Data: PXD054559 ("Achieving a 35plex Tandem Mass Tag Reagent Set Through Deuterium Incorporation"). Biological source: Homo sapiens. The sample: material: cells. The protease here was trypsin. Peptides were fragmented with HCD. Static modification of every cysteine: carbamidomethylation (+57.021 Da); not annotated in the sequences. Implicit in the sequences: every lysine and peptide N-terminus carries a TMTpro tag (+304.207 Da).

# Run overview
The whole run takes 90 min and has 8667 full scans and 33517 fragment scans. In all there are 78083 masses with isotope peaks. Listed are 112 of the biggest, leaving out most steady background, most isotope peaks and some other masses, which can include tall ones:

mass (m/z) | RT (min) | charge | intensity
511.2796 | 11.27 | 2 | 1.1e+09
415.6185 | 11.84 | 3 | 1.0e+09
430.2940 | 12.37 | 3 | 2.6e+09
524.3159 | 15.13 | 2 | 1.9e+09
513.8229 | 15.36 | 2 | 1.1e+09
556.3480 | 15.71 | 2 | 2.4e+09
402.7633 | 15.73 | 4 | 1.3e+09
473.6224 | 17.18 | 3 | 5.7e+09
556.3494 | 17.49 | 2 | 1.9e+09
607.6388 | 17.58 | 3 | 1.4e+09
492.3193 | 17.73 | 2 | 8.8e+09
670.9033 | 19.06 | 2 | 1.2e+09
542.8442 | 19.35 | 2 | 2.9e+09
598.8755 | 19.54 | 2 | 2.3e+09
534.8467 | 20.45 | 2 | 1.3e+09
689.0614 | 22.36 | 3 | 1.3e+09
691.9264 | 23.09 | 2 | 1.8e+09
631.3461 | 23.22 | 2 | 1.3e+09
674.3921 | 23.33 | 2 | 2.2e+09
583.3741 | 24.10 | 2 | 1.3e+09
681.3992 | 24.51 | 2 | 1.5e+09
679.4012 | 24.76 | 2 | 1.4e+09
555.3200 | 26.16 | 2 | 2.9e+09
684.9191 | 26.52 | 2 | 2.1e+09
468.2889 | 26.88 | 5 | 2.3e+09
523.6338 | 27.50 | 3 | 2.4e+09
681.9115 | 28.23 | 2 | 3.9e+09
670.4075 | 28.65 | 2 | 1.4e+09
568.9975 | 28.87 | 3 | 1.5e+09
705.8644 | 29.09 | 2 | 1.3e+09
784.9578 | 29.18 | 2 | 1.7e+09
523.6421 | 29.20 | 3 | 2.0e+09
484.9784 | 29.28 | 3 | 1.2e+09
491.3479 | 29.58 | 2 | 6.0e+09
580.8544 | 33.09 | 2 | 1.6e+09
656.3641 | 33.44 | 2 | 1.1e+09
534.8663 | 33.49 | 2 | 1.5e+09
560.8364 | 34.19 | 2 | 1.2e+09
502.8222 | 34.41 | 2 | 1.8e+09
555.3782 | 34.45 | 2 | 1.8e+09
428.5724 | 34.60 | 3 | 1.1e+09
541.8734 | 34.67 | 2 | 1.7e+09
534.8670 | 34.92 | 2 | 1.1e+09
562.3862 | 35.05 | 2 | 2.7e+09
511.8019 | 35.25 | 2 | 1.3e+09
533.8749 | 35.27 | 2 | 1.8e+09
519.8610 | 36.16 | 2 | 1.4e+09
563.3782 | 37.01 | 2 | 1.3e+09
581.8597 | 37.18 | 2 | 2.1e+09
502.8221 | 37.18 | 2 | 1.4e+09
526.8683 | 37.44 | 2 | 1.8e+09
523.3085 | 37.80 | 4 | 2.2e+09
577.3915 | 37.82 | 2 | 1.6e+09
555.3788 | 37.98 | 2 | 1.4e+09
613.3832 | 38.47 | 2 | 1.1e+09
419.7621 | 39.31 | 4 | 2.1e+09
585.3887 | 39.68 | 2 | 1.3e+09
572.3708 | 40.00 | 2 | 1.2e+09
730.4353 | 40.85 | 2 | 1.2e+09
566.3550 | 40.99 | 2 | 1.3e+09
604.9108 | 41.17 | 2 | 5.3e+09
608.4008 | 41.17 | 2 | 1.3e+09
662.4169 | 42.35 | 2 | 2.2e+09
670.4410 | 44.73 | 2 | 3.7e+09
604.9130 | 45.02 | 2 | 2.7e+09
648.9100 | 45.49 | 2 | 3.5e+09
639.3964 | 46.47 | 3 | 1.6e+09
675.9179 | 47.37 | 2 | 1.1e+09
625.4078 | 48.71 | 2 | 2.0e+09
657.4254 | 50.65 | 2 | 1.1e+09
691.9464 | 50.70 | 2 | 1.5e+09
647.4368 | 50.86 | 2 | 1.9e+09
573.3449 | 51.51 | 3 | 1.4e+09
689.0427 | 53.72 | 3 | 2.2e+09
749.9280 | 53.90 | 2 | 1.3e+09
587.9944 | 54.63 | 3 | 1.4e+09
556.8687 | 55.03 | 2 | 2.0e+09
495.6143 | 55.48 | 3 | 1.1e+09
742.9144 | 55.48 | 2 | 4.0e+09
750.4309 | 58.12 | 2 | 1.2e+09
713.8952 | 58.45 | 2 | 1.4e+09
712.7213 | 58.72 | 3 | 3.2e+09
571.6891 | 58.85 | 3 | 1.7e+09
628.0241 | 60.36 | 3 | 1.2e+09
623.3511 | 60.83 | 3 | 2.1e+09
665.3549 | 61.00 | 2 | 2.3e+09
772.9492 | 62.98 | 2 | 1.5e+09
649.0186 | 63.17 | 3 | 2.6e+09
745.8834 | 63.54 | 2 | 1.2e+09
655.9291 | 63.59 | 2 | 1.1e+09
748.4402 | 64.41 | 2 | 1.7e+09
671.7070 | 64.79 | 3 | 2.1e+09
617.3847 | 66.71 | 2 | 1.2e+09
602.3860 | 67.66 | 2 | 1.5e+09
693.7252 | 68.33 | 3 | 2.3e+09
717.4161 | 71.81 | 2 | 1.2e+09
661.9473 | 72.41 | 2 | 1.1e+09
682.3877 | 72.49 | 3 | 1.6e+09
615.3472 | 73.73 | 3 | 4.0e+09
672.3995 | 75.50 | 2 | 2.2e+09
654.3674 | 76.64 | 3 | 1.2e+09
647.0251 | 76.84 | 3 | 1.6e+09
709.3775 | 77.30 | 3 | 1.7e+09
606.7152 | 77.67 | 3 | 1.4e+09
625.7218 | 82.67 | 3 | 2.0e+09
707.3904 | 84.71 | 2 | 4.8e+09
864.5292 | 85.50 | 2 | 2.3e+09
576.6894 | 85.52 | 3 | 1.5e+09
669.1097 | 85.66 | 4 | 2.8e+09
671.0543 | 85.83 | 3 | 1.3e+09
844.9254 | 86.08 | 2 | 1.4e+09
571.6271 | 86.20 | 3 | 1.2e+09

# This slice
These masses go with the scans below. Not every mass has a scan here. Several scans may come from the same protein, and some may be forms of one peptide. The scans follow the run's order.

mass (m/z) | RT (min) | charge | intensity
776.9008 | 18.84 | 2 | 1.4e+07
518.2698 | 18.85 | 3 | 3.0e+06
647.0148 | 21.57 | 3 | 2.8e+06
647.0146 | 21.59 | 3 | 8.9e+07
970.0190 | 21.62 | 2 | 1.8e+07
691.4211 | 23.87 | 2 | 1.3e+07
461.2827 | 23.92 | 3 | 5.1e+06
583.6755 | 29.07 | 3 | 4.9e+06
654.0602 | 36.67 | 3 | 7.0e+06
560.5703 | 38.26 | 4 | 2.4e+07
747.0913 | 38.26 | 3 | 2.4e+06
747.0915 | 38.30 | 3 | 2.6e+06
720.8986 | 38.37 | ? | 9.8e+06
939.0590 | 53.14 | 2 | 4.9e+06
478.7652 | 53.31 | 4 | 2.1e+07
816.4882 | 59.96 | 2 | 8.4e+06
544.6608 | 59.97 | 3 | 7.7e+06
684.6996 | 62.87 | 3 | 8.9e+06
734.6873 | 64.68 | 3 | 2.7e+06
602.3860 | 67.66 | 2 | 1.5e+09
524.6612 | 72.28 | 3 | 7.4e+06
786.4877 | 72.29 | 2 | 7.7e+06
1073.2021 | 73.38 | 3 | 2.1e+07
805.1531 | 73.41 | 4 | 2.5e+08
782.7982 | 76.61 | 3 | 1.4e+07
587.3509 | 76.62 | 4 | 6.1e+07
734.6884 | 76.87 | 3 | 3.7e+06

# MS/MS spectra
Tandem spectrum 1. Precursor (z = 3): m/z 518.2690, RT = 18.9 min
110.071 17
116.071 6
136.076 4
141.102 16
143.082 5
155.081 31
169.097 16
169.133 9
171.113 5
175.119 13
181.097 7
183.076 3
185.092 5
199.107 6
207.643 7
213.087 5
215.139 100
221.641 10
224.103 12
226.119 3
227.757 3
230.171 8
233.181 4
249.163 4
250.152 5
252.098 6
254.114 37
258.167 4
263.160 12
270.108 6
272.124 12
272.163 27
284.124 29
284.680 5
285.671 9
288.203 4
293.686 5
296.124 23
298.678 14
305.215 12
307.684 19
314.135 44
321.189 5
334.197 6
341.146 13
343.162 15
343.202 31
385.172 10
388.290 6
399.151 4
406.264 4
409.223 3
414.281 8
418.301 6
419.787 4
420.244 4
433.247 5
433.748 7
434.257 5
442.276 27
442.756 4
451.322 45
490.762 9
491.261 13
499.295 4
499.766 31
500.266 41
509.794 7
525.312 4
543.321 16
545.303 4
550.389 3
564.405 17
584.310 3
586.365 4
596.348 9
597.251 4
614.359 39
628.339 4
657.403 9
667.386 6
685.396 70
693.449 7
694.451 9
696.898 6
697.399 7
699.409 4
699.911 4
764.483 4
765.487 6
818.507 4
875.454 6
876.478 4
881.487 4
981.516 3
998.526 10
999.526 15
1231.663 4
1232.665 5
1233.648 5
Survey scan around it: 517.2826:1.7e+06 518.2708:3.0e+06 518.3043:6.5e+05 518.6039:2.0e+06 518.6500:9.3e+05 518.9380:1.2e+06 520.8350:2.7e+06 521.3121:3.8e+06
Top candidate: HTAAPTDPADGPV
Assignment confidence: high
Annotated peaks:
y2	215.139
y3	272.163
b1	442.276
b1²⁺	221.641
b2	543.321
b3	614.359
b3²⁺	307.684
b4	685.396
b4²⁺	343.202
b7	998.526
b7²⁺	499.766
b2-H2O	525.312
b2-H2O²⁺	263.160
b3-H2O	596.348
b3-H2O²⁺	298.678
b4-H2O	667.386
b4-H2O²⁺	334.197
b6-H2O²⁺	433.247
b7-H2O²⁺	490.762
a1	414.281
a3	586.365
a4	657.403
internal DGP	270.108
internal DPA	284.124
internal PTD-H2O	296.124
internal PTD	314.135
internal PADG	341.146
internal APTD	385.172
internal DPAD	399.151
internal PTDPAD	597.251
H immonium	110.071
whole tag	305.215

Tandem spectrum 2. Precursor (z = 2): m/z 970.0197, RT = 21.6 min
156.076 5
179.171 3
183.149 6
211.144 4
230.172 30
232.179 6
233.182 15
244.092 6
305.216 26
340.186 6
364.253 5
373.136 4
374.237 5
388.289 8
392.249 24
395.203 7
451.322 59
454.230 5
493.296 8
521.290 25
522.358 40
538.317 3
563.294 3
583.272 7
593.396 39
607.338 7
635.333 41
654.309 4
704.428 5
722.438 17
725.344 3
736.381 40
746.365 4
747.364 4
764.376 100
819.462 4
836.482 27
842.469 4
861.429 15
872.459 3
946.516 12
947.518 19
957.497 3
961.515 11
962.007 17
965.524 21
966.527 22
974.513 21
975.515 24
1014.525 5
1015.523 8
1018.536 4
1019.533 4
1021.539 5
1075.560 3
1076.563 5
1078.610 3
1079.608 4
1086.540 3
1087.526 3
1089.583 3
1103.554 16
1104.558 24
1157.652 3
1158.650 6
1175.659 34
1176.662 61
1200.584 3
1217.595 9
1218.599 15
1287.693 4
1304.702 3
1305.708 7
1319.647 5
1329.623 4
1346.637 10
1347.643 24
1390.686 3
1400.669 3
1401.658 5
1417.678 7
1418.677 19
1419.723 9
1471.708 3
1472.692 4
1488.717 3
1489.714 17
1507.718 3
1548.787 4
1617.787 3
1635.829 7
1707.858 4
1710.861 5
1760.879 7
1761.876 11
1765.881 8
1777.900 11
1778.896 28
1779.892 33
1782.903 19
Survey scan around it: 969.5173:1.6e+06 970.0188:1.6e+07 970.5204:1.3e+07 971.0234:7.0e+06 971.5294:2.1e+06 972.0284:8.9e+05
Top candidate: SENEPIENEAAK
Assignment confidence: high
Annotated peaks:
y1	451.322
y2	522.358
y3	593.396
y4	722.438
y5	836.482
y6	965.524
y7	1078.610
y8	1175.659
y9	1304.702
b1	392.249
b2	521.290
b3	635.333
b4	764.376
b5	861.429
b6	974.513
b7	1103.554
b8	1217.595
b9	1346.637
b10	1417.678
b11	1488.717
y4-H2O	704.428
y5-NH3	819.462
y6-H2O	947.518
y8-H2O	1157.652
b4-H2O	746.365
b9-NH3	1329.623
a1	364.253
a2	493.296
a3	607.338
a4	736.381
a6	946.516
a7	1075.560
internal PI-CO	183.149
internal PI	211.144
internal EN	244.092
internal EPI	340.186
internal ENE	373.136
internal NEPI	454.230
internal PIENE	583.272
internal PIENEA	654.309
whole tag	305.216
y6 iso1	966.527
b6 iso1	975.515
y7 iso1	1079.608

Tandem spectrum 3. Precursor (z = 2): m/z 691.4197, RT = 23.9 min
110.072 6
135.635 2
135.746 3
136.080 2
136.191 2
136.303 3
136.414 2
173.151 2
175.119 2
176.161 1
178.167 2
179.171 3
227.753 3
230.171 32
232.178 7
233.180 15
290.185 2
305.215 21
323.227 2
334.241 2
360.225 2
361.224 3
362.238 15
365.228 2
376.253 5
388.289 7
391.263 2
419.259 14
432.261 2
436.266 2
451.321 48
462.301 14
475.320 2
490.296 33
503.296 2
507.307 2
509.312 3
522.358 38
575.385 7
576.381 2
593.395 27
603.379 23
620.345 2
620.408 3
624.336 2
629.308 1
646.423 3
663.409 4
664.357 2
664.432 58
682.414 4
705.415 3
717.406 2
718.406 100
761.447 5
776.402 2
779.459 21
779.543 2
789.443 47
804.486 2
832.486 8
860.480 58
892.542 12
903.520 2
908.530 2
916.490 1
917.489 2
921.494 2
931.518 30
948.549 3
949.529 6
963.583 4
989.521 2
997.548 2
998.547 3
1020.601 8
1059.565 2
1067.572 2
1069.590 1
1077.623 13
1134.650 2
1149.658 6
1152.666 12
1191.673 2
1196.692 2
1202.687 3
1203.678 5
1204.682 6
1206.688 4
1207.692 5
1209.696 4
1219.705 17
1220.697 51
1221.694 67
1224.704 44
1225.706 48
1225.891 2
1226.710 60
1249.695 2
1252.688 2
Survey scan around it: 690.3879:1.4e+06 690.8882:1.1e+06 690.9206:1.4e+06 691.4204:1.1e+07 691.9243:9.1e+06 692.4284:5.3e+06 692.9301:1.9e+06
Top candidate: GGALDAAAK
Assignment confidence: high
Annotated peaks:
y1	451.321
y2	522.358
y3	593.395
y4	664.432
y5	779.459
y6	892.542
y7	963.583
y8	1020.601
b1	362.238
b2	419.259
b3	490.296
b4	603.379
b5	718.406
b6	789.443
b7	860.480
b8	931.518
y3-H2O	575.385
y4-H2O	646.423
y5-H2O	761.447
a1	334.241
a2	391.263
a3	462.301
a7	832.486
a8	903.520
p-H2O²⁺	682.414
whole tag	305.215

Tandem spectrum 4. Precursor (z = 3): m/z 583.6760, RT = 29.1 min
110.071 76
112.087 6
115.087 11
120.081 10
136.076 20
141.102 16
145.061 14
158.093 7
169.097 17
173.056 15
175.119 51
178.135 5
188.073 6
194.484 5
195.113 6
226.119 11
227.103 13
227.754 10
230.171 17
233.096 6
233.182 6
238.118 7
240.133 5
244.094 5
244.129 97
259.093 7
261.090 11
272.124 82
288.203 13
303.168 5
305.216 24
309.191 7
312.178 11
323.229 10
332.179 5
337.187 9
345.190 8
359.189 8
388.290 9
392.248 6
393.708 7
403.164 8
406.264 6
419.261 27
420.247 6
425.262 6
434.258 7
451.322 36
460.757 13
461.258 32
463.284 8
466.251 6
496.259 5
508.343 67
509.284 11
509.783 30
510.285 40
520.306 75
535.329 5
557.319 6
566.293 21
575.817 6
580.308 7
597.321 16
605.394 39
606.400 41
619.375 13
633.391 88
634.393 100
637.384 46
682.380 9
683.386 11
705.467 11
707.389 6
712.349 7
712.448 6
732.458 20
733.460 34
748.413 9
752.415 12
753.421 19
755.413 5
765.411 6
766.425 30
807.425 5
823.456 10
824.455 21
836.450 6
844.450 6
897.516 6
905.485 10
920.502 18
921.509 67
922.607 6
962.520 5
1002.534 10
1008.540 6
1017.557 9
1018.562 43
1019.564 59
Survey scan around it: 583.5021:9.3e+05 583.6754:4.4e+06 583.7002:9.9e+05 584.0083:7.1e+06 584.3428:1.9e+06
Top candidate: TGGIVPPAAQQLHR
Assignment confidence: high
Annotated peaks:
y1	175.119
y2	312.178
y3	425.262
y6	752.415
y7	823.456
y8	920.502
y8²⁺	460.757
y9	1017.557
y9²⁺	509.284
b1	406.264
b2	463.284
b3	520.306
b4	633.391
b5	732.458
y1-NH3	158.093
a4	605.394
internal PAA	240.133
internal PPAA	337.187
H immonium	110.071
R-NH3 immonium	112.087
whole tag	305.216

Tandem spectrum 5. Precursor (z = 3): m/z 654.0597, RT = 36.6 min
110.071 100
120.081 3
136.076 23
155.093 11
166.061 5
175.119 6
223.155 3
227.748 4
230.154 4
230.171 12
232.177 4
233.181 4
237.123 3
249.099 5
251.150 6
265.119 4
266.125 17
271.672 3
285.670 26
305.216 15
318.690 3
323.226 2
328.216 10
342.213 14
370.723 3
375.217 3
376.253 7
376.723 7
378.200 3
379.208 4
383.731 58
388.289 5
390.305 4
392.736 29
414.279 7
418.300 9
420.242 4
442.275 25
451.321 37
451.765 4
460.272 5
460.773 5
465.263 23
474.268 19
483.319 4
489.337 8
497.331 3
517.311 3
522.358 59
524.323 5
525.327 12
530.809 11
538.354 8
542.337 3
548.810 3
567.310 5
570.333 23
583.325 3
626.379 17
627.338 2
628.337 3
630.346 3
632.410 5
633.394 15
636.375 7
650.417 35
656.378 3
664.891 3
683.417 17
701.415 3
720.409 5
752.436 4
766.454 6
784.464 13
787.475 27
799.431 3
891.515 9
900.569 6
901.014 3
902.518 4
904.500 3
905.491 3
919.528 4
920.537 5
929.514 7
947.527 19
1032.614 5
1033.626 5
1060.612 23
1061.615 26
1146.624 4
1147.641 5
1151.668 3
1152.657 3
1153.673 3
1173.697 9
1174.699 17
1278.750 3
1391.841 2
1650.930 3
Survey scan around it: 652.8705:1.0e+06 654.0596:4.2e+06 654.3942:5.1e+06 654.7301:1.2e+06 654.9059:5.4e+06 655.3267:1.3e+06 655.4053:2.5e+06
Top candidate: HQITYLIHQAK
Assignment confidence: high
Annotated peaks:
y1	451.321
y2	522.358
y3	650.417
y4	787.475
b1	442.275
b2	570.333
b2²⁺	285.670
b3	683.417
b3²⁺	342.213
b4	784.464
b4²⁺	392.736
b5	947.527
b5²⁺	474.268
b6	1060.612
b6²⁺	530.809
b7	1173.697
y3-H2O	632.410
y3-NH3	633.394
b4-H2O	766.454
b4-H2O²⁺	383.731
b5-H2O	929.514
b5-H2O²⁺	465.263
a1	414.279
a2	542.337
a5	919.528
a6	1032.614
internal IH-CO	223.155
internal TY-CO	237.123
internal IH	251.150
internal TY	265.119
internal HQ	266.125
internal ITY	378.200
internal IHQ	379.208
H immonium	110.071
Y immonium	136.076
whole tag	305.216
a6 iso1	1033.626
b6 iso1	1061.615

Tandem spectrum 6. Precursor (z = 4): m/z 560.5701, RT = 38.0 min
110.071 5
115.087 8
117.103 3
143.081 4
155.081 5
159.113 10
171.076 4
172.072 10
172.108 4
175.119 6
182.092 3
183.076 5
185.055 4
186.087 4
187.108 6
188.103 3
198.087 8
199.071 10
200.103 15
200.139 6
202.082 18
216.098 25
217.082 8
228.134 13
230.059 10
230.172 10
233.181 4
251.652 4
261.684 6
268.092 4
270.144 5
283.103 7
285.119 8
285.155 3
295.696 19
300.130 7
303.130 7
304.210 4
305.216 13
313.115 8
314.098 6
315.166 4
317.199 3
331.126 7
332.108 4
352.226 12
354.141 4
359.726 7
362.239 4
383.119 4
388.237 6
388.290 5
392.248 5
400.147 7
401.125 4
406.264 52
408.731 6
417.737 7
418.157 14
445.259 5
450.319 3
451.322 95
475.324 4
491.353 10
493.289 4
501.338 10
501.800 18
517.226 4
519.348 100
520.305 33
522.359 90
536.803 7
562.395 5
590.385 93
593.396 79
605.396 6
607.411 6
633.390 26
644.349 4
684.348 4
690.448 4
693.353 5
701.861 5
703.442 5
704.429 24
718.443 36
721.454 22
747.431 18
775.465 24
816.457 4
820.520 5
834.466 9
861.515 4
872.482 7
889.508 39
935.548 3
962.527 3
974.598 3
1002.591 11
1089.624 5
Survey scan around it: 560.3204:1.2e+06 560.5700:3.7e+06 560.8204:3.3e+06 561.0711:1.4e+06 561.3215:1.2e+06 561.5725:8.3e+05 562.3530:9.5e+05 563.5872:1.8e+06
Top candidate: TIAQGNLSNTDVQAAK
Assignment confidence: high
Annotated peaks:
y1	451.322
y2	522.359
y2²⁺	261.684
y3	593.396
y4	721.454
y5	820.520
y6	935.548
b1	406.264
b2	519.348
b3	590.385
b4	718.443
b5	775.465
b6	889.508
b7	1002.591
b8	1089.624
y4-H2O	703.442
y4-NH3	704.429
b2-H2O	501.338
b6-NH3	872.482
a2	491.353
a3	562.395
a4	690.448
a6	861.515
a7	974.598
internal AA-CO	115.087
internal AA	143.081
internal GN	172.072
internal AQ-CO	172.108
internal QG	186.087
internal NT-CO	188.103
internal NT-H2O	198.087
internal TD-H2O	199.071
internal AQ	200.103
internal NL-CO	200.139
internal SN	202.082
internal NT	216.098
internal TD	217.082
internal NL	228.134
internal SNT-H2O	285.119
internal GNL	285.155
internal QGN	300.130
internal SNT	303.130
internal NTD-H2O	313.115
internal NLS	315.166
internal NTD	331.126
internal SNTD	418.157
whole tag	305.216

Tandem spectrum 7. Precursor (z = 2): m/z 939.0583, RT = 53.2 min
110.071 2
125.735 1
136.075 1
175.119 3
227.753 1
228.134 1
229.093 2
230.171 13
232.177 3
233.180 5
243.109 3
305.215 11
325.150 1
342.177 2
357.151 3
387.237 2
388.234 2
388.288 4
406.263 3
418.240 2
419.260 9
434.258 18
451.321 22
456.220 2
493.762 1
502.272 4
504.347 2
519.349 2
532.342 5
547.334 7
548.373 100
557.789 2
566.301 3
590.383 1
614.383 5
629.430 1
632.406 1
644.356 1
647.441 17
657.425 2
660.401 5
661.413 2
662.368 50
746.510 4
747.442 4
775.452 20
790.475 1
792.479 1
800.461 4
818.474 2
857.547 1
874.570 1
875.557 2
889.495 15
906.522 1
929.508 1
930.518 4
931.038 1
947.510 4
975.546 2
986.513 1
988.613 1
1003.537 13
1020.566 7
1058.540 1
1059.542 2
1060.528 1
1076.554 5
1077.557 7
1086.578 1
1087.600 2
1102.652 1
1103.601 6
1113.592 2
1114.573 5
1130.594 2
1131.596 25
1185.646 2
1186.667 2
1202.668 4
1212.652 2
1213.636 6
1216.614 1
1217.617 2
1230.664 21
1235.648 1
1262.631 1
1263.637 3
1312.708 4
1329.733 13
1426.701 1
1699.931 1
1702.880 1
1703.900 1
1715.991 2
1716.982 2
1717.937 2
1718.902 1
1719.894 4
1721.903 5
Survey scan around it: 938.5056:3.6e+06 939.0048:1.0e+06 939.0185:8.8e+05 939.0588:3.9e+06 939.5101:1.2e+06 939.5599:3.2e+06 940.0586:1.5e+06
Top candidate: ELDINNQVVPK
Assignment confidence: high
Annotated peaks:
y1	451.321
y2	548.373
y3	647.441
y4	746.510
y5	874.570
y6	988.613
y7	1102.652
b1	434.258
b3	662.368
b4	775.452
b5	889.495
b6	1003.537
b7	1131.596
b8	1230.664
b9	1329.733
y3-H2O	629.430
y5-NH3	857.547
b3-H2O	644.356
b6-NH3	986.513
b7-H2O	1113.592
b7-NH3	1114.573
b8-H2O	1212.652
b8-NH3	1213.636
b9-NH3	1312.708
a1	406.263
a2	519.349
a6	975.546
a7	1103.601
a8	1202.668
internal IN	228.134
internal NN	229.093
internal NQ	243.109
internal INN	342.177
internal NNQ	357.151
internal NNQV	456.220
whole tag	305.215

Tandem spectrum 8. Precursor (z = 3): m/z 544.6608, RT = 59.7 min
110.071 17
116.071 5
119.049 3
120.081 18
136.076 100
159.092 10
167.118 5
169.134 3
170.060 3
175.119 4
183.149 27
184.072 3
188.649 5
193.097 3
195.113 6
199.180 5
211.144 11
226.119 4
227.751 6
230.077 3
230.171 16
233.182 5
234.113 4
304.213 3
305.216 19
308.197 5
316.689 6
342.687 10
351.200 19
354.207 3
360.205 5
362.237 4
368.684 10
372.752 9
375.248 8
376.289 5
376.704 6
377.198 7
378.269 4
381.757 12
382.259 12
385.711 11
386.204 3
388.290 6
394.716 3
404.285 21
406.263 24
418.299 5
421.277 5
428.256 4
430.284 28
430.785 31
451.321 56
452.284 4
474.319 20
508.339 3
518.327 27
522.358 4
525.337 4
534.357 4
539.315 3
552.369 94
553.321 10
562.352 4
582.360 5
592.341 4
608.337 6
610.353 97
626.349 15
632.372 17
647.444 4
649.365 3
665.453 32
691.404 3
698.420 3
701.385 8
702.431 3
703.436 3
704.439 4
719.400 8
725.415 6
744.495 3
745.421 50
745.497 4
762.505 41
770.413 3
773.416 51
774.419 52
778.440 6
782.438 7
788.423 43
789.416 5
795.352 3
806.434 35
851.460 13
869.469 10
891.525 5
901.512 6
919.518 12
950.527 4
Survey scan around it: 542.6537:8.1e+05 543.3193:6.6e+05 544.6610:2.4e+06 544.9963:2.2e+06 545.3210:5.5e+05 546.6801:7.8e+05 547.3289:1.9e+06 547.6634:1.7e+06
Top candidate: TFGYPPLTK
Assignment confidence: high
Annotated peaks:
y1	451.321
y2	552.369
y3	665.453
y4	762.505
y4²⁺	381.757
y5²⁺	430.284
b1	406.263
b3	610.353
b4	773.416
y2-H2O	534.357
y3-H2O	647.444
y4-H2O	744.495
y4-H2O²⁺	372.752
y5-H2O²⁺	421.277
b3-H2O	592.341
a1	378.269
a2	525.337
a3	582.360
a4	745.421
internal PP-CO	167.118
internal PL-CO	183.149
internal PP	195.113
internal PL	211.144
internal PPL	308.197
F immonium	120.081
Y immonium	136.076
whole tag	305.216
y5²⁺ iso1	430.785

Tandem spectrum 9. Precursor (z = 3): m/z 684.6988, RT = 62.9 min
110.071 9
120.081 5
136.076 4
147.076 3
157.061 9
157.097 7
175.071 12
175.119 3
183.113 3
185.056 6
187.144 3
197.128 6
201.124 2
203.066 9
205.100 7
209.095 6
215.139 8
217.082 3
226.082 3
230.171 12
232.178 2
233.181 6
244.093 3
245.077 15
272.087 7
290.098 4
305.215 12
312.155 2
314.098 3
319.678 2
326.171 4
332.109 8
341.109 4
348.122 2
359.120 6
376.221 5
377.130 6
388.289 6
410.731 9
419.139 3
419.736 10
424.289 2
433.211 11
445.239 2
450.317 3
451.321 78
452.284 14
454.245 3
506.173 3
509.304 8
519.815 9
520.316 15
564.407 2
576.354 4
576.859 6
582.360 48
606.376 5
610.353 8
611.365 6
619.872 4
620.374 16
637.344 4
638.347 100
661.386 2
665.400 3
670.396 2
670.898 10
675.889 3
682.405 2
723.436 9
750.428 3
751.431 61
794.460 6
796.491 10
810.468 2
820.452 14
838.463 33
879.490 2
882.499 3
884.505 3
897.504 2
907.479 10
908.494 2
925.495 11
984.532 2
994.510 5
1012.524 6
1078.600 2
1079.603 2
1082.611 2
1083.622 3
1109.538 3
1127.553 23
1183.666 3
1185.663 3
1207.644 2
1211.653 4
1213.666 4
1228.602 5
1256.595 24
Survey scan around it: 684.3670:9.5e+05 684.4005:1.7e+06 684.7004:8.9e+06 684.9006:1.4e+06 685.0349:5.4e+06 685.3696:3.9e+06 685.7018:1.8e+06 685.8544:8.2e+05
Top candidate: FGEISSSDEITMK
Assignment confidence: high
Annotated peaks:
y1	451.321
y2	582.360
y4	796.491
b1	452.284
b2	509.304
b3	638.347
b4	751.431
b5	838.463
b6	925.495
b7	1012.524
b8	1127.553
b9	1256.595
y3-H2O	665.400
b5-H2O	820.452
b6-H2O	907.479
b7-H2O	994.510
b8-H2O	1109.538
a1	424.289
a3	610.353
a4	723.436
a5	810.468
a6	897.504
a7	984.532
a9	1228.602
internal SS-CO	147.076
internal SS-H2O	157.061
internal SS	175.071
internal IS-H2O	183.113
internal SD-H2O	185.056
internal IT-CO	187.144
internal IT-H2O	197.128
internal IS	201.124
internal SD	203.066
internal IT	215.139
internal DE-CO	217.082
internal DE	245.077
internal SSD-H2O	272.087
internal SSD	290.098
internal SDE-H2O	314.098
internal SDE	332.109
internal SSSD	377.130
internal SSDE	419.139
F immonium	120.081
whole tag	305.215

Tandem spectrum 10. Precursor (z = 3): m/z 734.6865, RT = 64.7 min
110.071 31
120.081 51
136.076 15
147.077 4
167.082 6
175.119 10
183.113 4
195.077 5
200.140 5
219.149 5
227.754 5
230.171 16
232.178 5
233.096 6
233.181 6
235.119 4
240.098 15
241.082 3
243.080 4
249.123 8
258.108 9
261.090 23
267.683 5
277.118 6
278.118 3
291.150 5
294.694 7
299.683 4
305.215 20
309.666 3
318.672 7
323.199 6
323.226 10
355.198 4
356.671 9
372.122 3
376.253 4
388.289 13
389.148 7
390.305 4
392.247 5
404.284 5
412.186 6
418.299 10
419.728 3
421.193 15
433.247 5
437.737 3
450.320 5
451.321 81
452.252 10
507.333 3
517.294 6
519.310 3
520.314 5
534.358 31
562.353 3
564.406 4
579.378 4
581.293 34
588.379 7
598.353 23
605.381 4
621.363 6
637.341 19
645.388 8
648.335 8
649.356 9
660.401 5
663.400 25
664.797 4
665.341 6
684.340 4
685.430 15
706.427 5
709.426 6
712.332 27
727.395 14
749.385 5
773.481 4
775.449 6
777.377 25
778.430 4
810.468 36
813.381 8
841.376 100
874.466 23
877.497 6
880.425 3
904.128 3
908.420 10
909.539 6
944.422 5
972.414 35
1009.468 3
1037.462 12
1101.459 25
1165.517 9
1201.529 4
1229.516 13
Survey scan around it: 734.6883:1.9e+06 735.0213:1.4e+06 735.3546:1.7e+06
Top candidate: M[+15.9949]EMEMEQVFEM[+15.9949]K
Assignment confidence: high
Annotated peaks:
y1	451.321
y2	598.353
y2²⁺	299.683
y3	727.395
y4	874.466
y4²⁺	437.737
b1	452.252
b2	581.293
b3	712.332
b4	841.376
b5	972.414
b6	1101.459
b7	1229.516
y2-CH4SO	534.358
y2-CH4SO²⁺	267.683
y3-CH4SO	663.400
y3-H2O²⁺	355.198
y4-CH4SO	810.468
y5-CH4SO	909.539
b2-CH4SO	517.294
b3-CH4SO	648.335
b4-CH4SO	777.377
b5-CH4SO	908.420
b6-CH4SO	1037.462
b7-CH4SO	1165.517
a3	684.340
a4	813.381
a5	944.422
a7	1201.529
internal MEQ	389.148
F immonium	120.081
whole tag	305.215

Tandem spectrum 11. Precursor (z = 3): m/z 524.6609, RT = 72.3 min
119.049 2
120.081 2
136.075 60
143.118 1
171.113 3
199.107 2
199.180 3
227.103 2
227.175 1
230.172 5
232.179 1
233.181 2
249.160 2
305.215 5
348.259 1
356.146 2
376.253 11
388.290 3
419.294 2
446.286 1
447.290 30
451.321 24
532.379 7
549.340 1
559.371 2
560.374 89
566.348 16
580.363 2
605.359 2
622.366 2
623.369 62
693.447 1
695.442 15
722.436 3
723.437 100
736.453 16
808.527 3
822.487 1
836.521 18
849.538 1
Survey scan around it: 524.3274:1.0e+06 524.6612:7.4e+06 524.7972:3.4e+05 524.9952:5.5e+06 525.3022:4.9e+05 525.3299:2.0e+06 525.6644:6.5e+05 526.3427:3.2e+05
Top candidate: AALYILGDK
Assignment confidence: high
Annotated peaks:
y1	451.321
y2	566.348
y3	623.369
y4	736.453
y5	849.538
b1	376.253
b2	447.290
b3	560.374
b4	723.437
b5	836.521
y3-H2O	605.359
a1	348.259
a2	419.294
a3	532.379
a4	695.442
a5	808.527
internal LG-CO	143.118
internal LG	171.113
internal IL-CO	199.180
internal IL	227.175
Y immonium	136.075
whole tag	305.215

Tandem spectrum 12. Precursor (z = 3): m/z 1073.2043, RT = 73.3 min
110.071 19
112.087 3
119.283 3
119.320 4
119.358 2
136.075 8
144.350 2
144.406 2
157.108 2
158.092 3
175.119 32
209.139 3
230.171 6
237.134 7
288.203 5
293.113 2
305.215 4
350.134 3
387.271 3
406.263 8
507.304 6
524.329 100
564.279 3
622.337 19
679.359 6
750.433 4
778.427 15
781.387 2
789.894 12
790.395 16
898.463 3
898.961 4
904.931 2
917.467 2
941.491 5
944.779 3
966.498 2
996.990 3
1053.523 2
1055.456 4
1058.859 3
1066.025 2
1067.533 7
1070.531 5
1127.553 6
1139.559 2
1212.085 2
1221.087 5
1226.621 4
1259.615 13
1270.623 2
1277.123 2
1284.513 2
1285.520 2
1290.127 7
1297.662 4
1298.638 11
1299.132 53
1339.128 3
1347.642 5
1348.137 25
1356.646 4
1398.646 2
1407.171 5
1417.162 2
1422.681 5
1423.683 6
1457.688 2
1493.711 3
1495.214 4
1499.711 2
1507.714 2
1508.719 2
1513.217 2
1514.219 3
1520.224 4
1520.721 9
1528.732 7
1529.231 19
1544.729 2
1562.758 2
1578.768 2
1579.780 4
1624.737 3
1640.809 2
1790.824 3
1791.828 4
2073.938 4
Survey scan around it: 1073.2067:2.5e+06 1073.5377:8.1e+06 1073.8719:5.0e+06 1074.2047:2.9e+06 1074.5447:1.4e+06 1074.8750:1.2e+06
Top candidate: TTDGVYEGVAIGGDRYPGSTFMDHVLR
Assignment confidence: high
Annotated peaks:
y1	175.119
y2	288.203
y3	387.271
y4	524.329
y7	917.467
y11	1259.615
y12	1422.681
y13	1578.768
y13²⁺	789.894
y24²⁺	1298.638
b1	406.263
b2	507.304
b3	622.337
b4	679.359
b5	778.427
b6	941.491
b7	1070.531
b8	1127.553
b9	1226.621
b10	1297.662
b15²⁺	898.463
b22²⁺	1290.127
b23²⁺	1347.642
y1-H2O	157.108
y1-NH3	158.092
y13-NH3²⁺	781.387
y16-NH3	1790.824
y20-NH3²⁺	1066.025
y22-NH3²⁺	1212.085
b23-NH3²⁺	1339.128
b24-H2O²⁺	1407.171
a5	750.433
p-NH3³⁺	1067.533
internal HV-CO	209.139
internal HV	237.134
internal YE	293.113
internal YEG	350.134
H immonium	110.071
R-NH3 immonium	112.087
Y immonium	136.075
whole tag	305.215
y13²⁺ iso1	790.395
b15²⁺ iso1	898.961
y12 iso1	1423.683
y13 iso1	1579.780
y16-NH3 iso1	1791.828

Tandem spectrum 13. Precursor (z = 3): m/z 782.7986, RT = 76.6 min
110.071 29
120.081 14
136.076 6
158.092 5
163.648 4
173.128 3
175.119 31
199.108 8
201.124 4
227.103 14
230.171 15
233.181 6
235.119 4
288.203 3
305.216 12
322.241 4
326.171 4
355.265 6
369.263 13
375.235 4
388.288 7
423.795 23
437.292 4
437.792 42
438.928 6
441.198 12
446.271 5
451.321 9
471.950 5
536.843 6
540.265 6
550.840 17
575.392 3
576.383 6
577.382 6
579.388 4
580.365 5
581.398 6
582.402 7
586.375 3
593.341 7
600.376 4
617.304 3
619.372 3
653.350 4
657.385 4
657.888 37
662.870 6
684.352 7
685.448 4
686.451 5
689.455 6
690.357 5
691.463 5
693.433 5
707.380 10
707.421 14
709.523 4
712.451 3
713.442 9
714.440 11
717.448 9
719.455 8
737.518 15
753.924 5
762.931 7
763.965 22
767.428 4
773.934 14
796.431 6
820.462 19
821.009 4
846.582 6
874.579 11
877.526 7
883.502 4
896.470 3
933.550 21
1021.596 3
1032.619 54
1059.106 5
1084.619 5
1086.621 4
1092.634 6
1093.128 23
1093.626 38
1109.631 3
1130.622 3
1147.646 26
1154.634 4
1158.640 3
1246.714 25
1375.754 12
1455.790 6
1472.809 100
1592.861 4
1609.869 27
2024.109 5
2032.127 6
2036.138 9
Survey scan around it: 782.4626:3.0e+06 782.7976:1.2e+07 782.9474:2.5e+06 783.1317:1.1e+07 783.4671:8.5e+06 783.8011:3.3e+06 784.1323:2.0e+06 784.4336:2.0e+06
Top candidate: KHPEVDVLINFASLR
Assignment confidence: high
Annotated peaks:
y1	175.119
y2	288.203
y3	375.235
y4	446.271
y5	593.341
y6	707.380
y7	820.462
y8	933.550
y9	1032.619
y10	1147.646
y11	1246.714
y12	1375.754
y13	1472.809
y14	1609.869
b1	737.518
b1²⁺	369.263
b2	874.579
b2²⁺	437.792
b4²⁺	550.840
b5²⁺	600.376
b6²⁺	657.888
b7²⁺	707.421
b8²⁺	763.965
b10²⁺	877.526
y1-NH3	158.092
y6-NH3	690.357
y10-NH3	1130.622
y13-NH3	1455.790
y14-H2O²⁺	796.431
a1	709.523
a2	846.582
internal SL-CO	173.128
internal PE-CO	199.108
internal SL	201.124
internal PE	227.103
internal HP	235.119
internal PEV	326.171
internal PEVD	441.198
internal PEVDV	540.265
internal PEVDVL	653.350
H immonium	110.071
F immonium	120.081
whole tag	305.216

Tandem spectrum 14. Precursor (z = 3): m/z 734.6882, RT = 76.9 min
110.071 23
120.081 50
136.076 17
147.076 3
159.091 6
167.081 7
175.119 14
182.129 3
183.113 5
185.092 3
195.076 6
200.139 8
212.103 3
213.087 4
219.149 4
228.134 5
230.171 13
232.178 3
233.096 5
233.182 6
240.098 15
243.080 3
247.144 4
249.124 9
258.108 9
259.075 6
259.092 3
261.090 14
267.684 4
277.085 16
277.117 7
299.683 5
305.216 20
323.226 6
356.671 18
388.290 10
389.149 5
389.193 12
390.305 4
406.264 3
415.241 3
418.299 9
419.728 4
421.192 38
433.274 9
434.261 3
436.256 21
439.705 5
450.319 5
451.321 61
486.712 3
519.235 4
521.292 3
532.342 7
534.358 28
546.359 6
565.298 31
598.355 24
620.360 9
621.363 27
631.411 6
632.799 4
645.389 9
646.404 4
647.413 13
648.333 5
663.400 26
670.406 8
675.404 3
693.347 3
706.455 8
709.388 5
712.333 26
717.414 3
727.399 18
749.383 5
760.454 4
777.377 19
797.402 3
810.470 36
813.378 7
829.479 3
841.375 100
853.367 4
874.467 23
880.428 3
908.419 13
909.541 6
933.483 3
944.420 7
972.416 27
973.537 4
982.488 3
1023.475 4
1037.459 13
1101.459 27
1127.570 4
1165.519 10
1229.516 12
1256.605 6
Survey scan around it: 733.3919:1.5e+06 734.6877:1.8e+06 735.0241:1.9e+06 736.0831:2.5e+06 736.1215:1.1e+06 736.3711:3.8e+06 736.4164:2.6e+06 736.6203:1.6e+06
Same precursor as scan 10, but 12 min later. A modification may sit on another residue here, which would move the fragments between the two sites. The peaks in common include that scan's b5, b6, b7, y1, y2, y2²⁺, y3 and y4.
Top candidate: MEM[+15.9949]EMEQVFEM[+15.9949]K
Assignment confidence: high
Annotated peaks:
y1	451.321
y2	598.355
y2²⁺	299.683
y3	727.399
y4	874.467
y5	973.537
b1	436.256
b2	565.298
b3	712.333
b4	841.375
b5	972.416
b6	1101.459
b7	1229.516
y2-CH4SO	534.358
y2-CH4SO²⁺	267.684
y3-CH4SO	663.400
y3-H2O	709.388
y4-CH4SO	810.470
y5-CH4SO	909.541
b3-CH4SO	648.333
b4-CH4SO	777.377
b5-CH4SO	908.419
b6-CH4SO	1037.459
b7-CH4SO	1165.519
a4	813.378
a5	944.420
internal MEQ	389.149
F immonium	120.081
whole tag	305.216

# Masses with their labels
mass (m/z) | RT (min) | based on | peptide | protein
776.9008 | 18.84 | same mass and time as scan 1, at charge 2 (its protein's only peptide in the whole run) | HTAAPTDPADGPV | PLP2 (rests on one peptide)
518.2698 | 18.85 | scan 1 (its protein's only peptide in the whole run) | HTAAPTDPADGPV | PLP2 (rests on one peptide)
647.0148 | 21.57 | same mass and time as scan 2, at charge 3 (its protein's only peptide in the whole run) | SENEPIENEAAK | SUCLG2 (rests on one peptide)
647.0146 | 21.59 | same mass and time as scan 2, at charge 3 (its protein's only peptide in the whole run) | SENEPIENEAAK | SUCLG2 (rests on one peptide)
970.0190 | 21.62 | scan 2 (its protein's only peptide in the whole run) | SENEPIENEAAK | SUCLG2 (rests on one peptide)
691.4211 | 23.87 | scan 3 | GGALDAAAK | ACLY
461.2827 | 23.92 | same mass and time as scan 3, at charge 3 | GGALDAAAK | ACLY
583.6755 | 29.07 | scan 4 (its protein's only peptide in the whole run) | TGGIVPPAAQQLHR | OSGEPL1 (rests on one peptide)
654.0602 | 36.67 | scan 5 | HQITYLIHQAK | PRCC
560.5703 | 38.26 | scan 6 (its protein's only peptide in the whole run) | TIAQGNLSNTDVQAAK | UQCRC2 (rests on one peptide)
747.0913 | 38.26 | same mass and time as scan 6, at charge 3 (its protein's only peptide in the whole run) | TIAQGNLSNTDVQAAK | UQCRC2 (rests on one peptide)
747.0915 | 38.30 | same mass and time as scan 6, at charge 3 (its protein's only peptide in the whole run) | TIAQGNLSNTDVQAAK | UQCRC2 (rests on one peptide)
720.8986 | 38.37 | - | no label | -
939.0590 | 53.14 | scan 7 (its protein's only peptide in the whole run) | ELDINNQVVPK | GOLM2 (rests on one peptide)
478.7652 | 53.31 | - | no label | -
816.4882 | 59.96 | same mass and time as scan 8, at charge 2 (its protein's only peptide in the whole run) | TFGYPPLTK | KYAT1 (rests on one peptide)
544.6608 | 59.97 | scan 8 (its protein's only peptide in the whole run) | TFGYPPLTK | KYAT1 (rests on one peptide)
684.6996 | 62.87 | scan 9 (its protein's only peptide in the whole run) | FGEISSSDEITMK | DOP1B (rests on one peptide)
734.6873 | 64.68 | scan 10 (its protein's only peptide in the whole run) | M[+15.9949]EMEMEQVFEM[+15.9949]K | SEPTIN7 (rests on one peptide)
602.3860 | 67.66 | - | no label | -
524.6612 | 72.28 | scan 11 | AALYILGDK | SBF1
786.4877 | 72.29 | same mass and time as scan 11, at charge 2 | AALYILGDK | SBF1
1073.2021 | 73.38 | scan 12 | TTDGVYEGVAIGGDRYPGSTFMDHVLR | ACLY
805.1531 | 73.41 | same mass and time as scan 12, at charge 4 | TTDGVYEGVAIGGDRYPGSTFMDHVLR | ACLY
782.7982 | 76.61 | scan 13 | KHPEVDVLINFASLR | ACLY
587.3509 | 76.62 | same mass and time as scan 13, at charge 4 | KHPEVDVLINFASLR | ACLY
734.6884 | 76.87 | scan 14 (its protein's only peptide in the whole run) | MEM[+15.9949]EMEQVFEM[+15.9949]K | SEPTIN7 (rests on one peptide)

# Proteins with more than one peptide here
- Scans 3, 12 and 13: 3 peptides of ATP-citrate synthase (ACLY, P53396). These scans cover residues 562-576, 677-703 and 936-944 of its 1101 residues.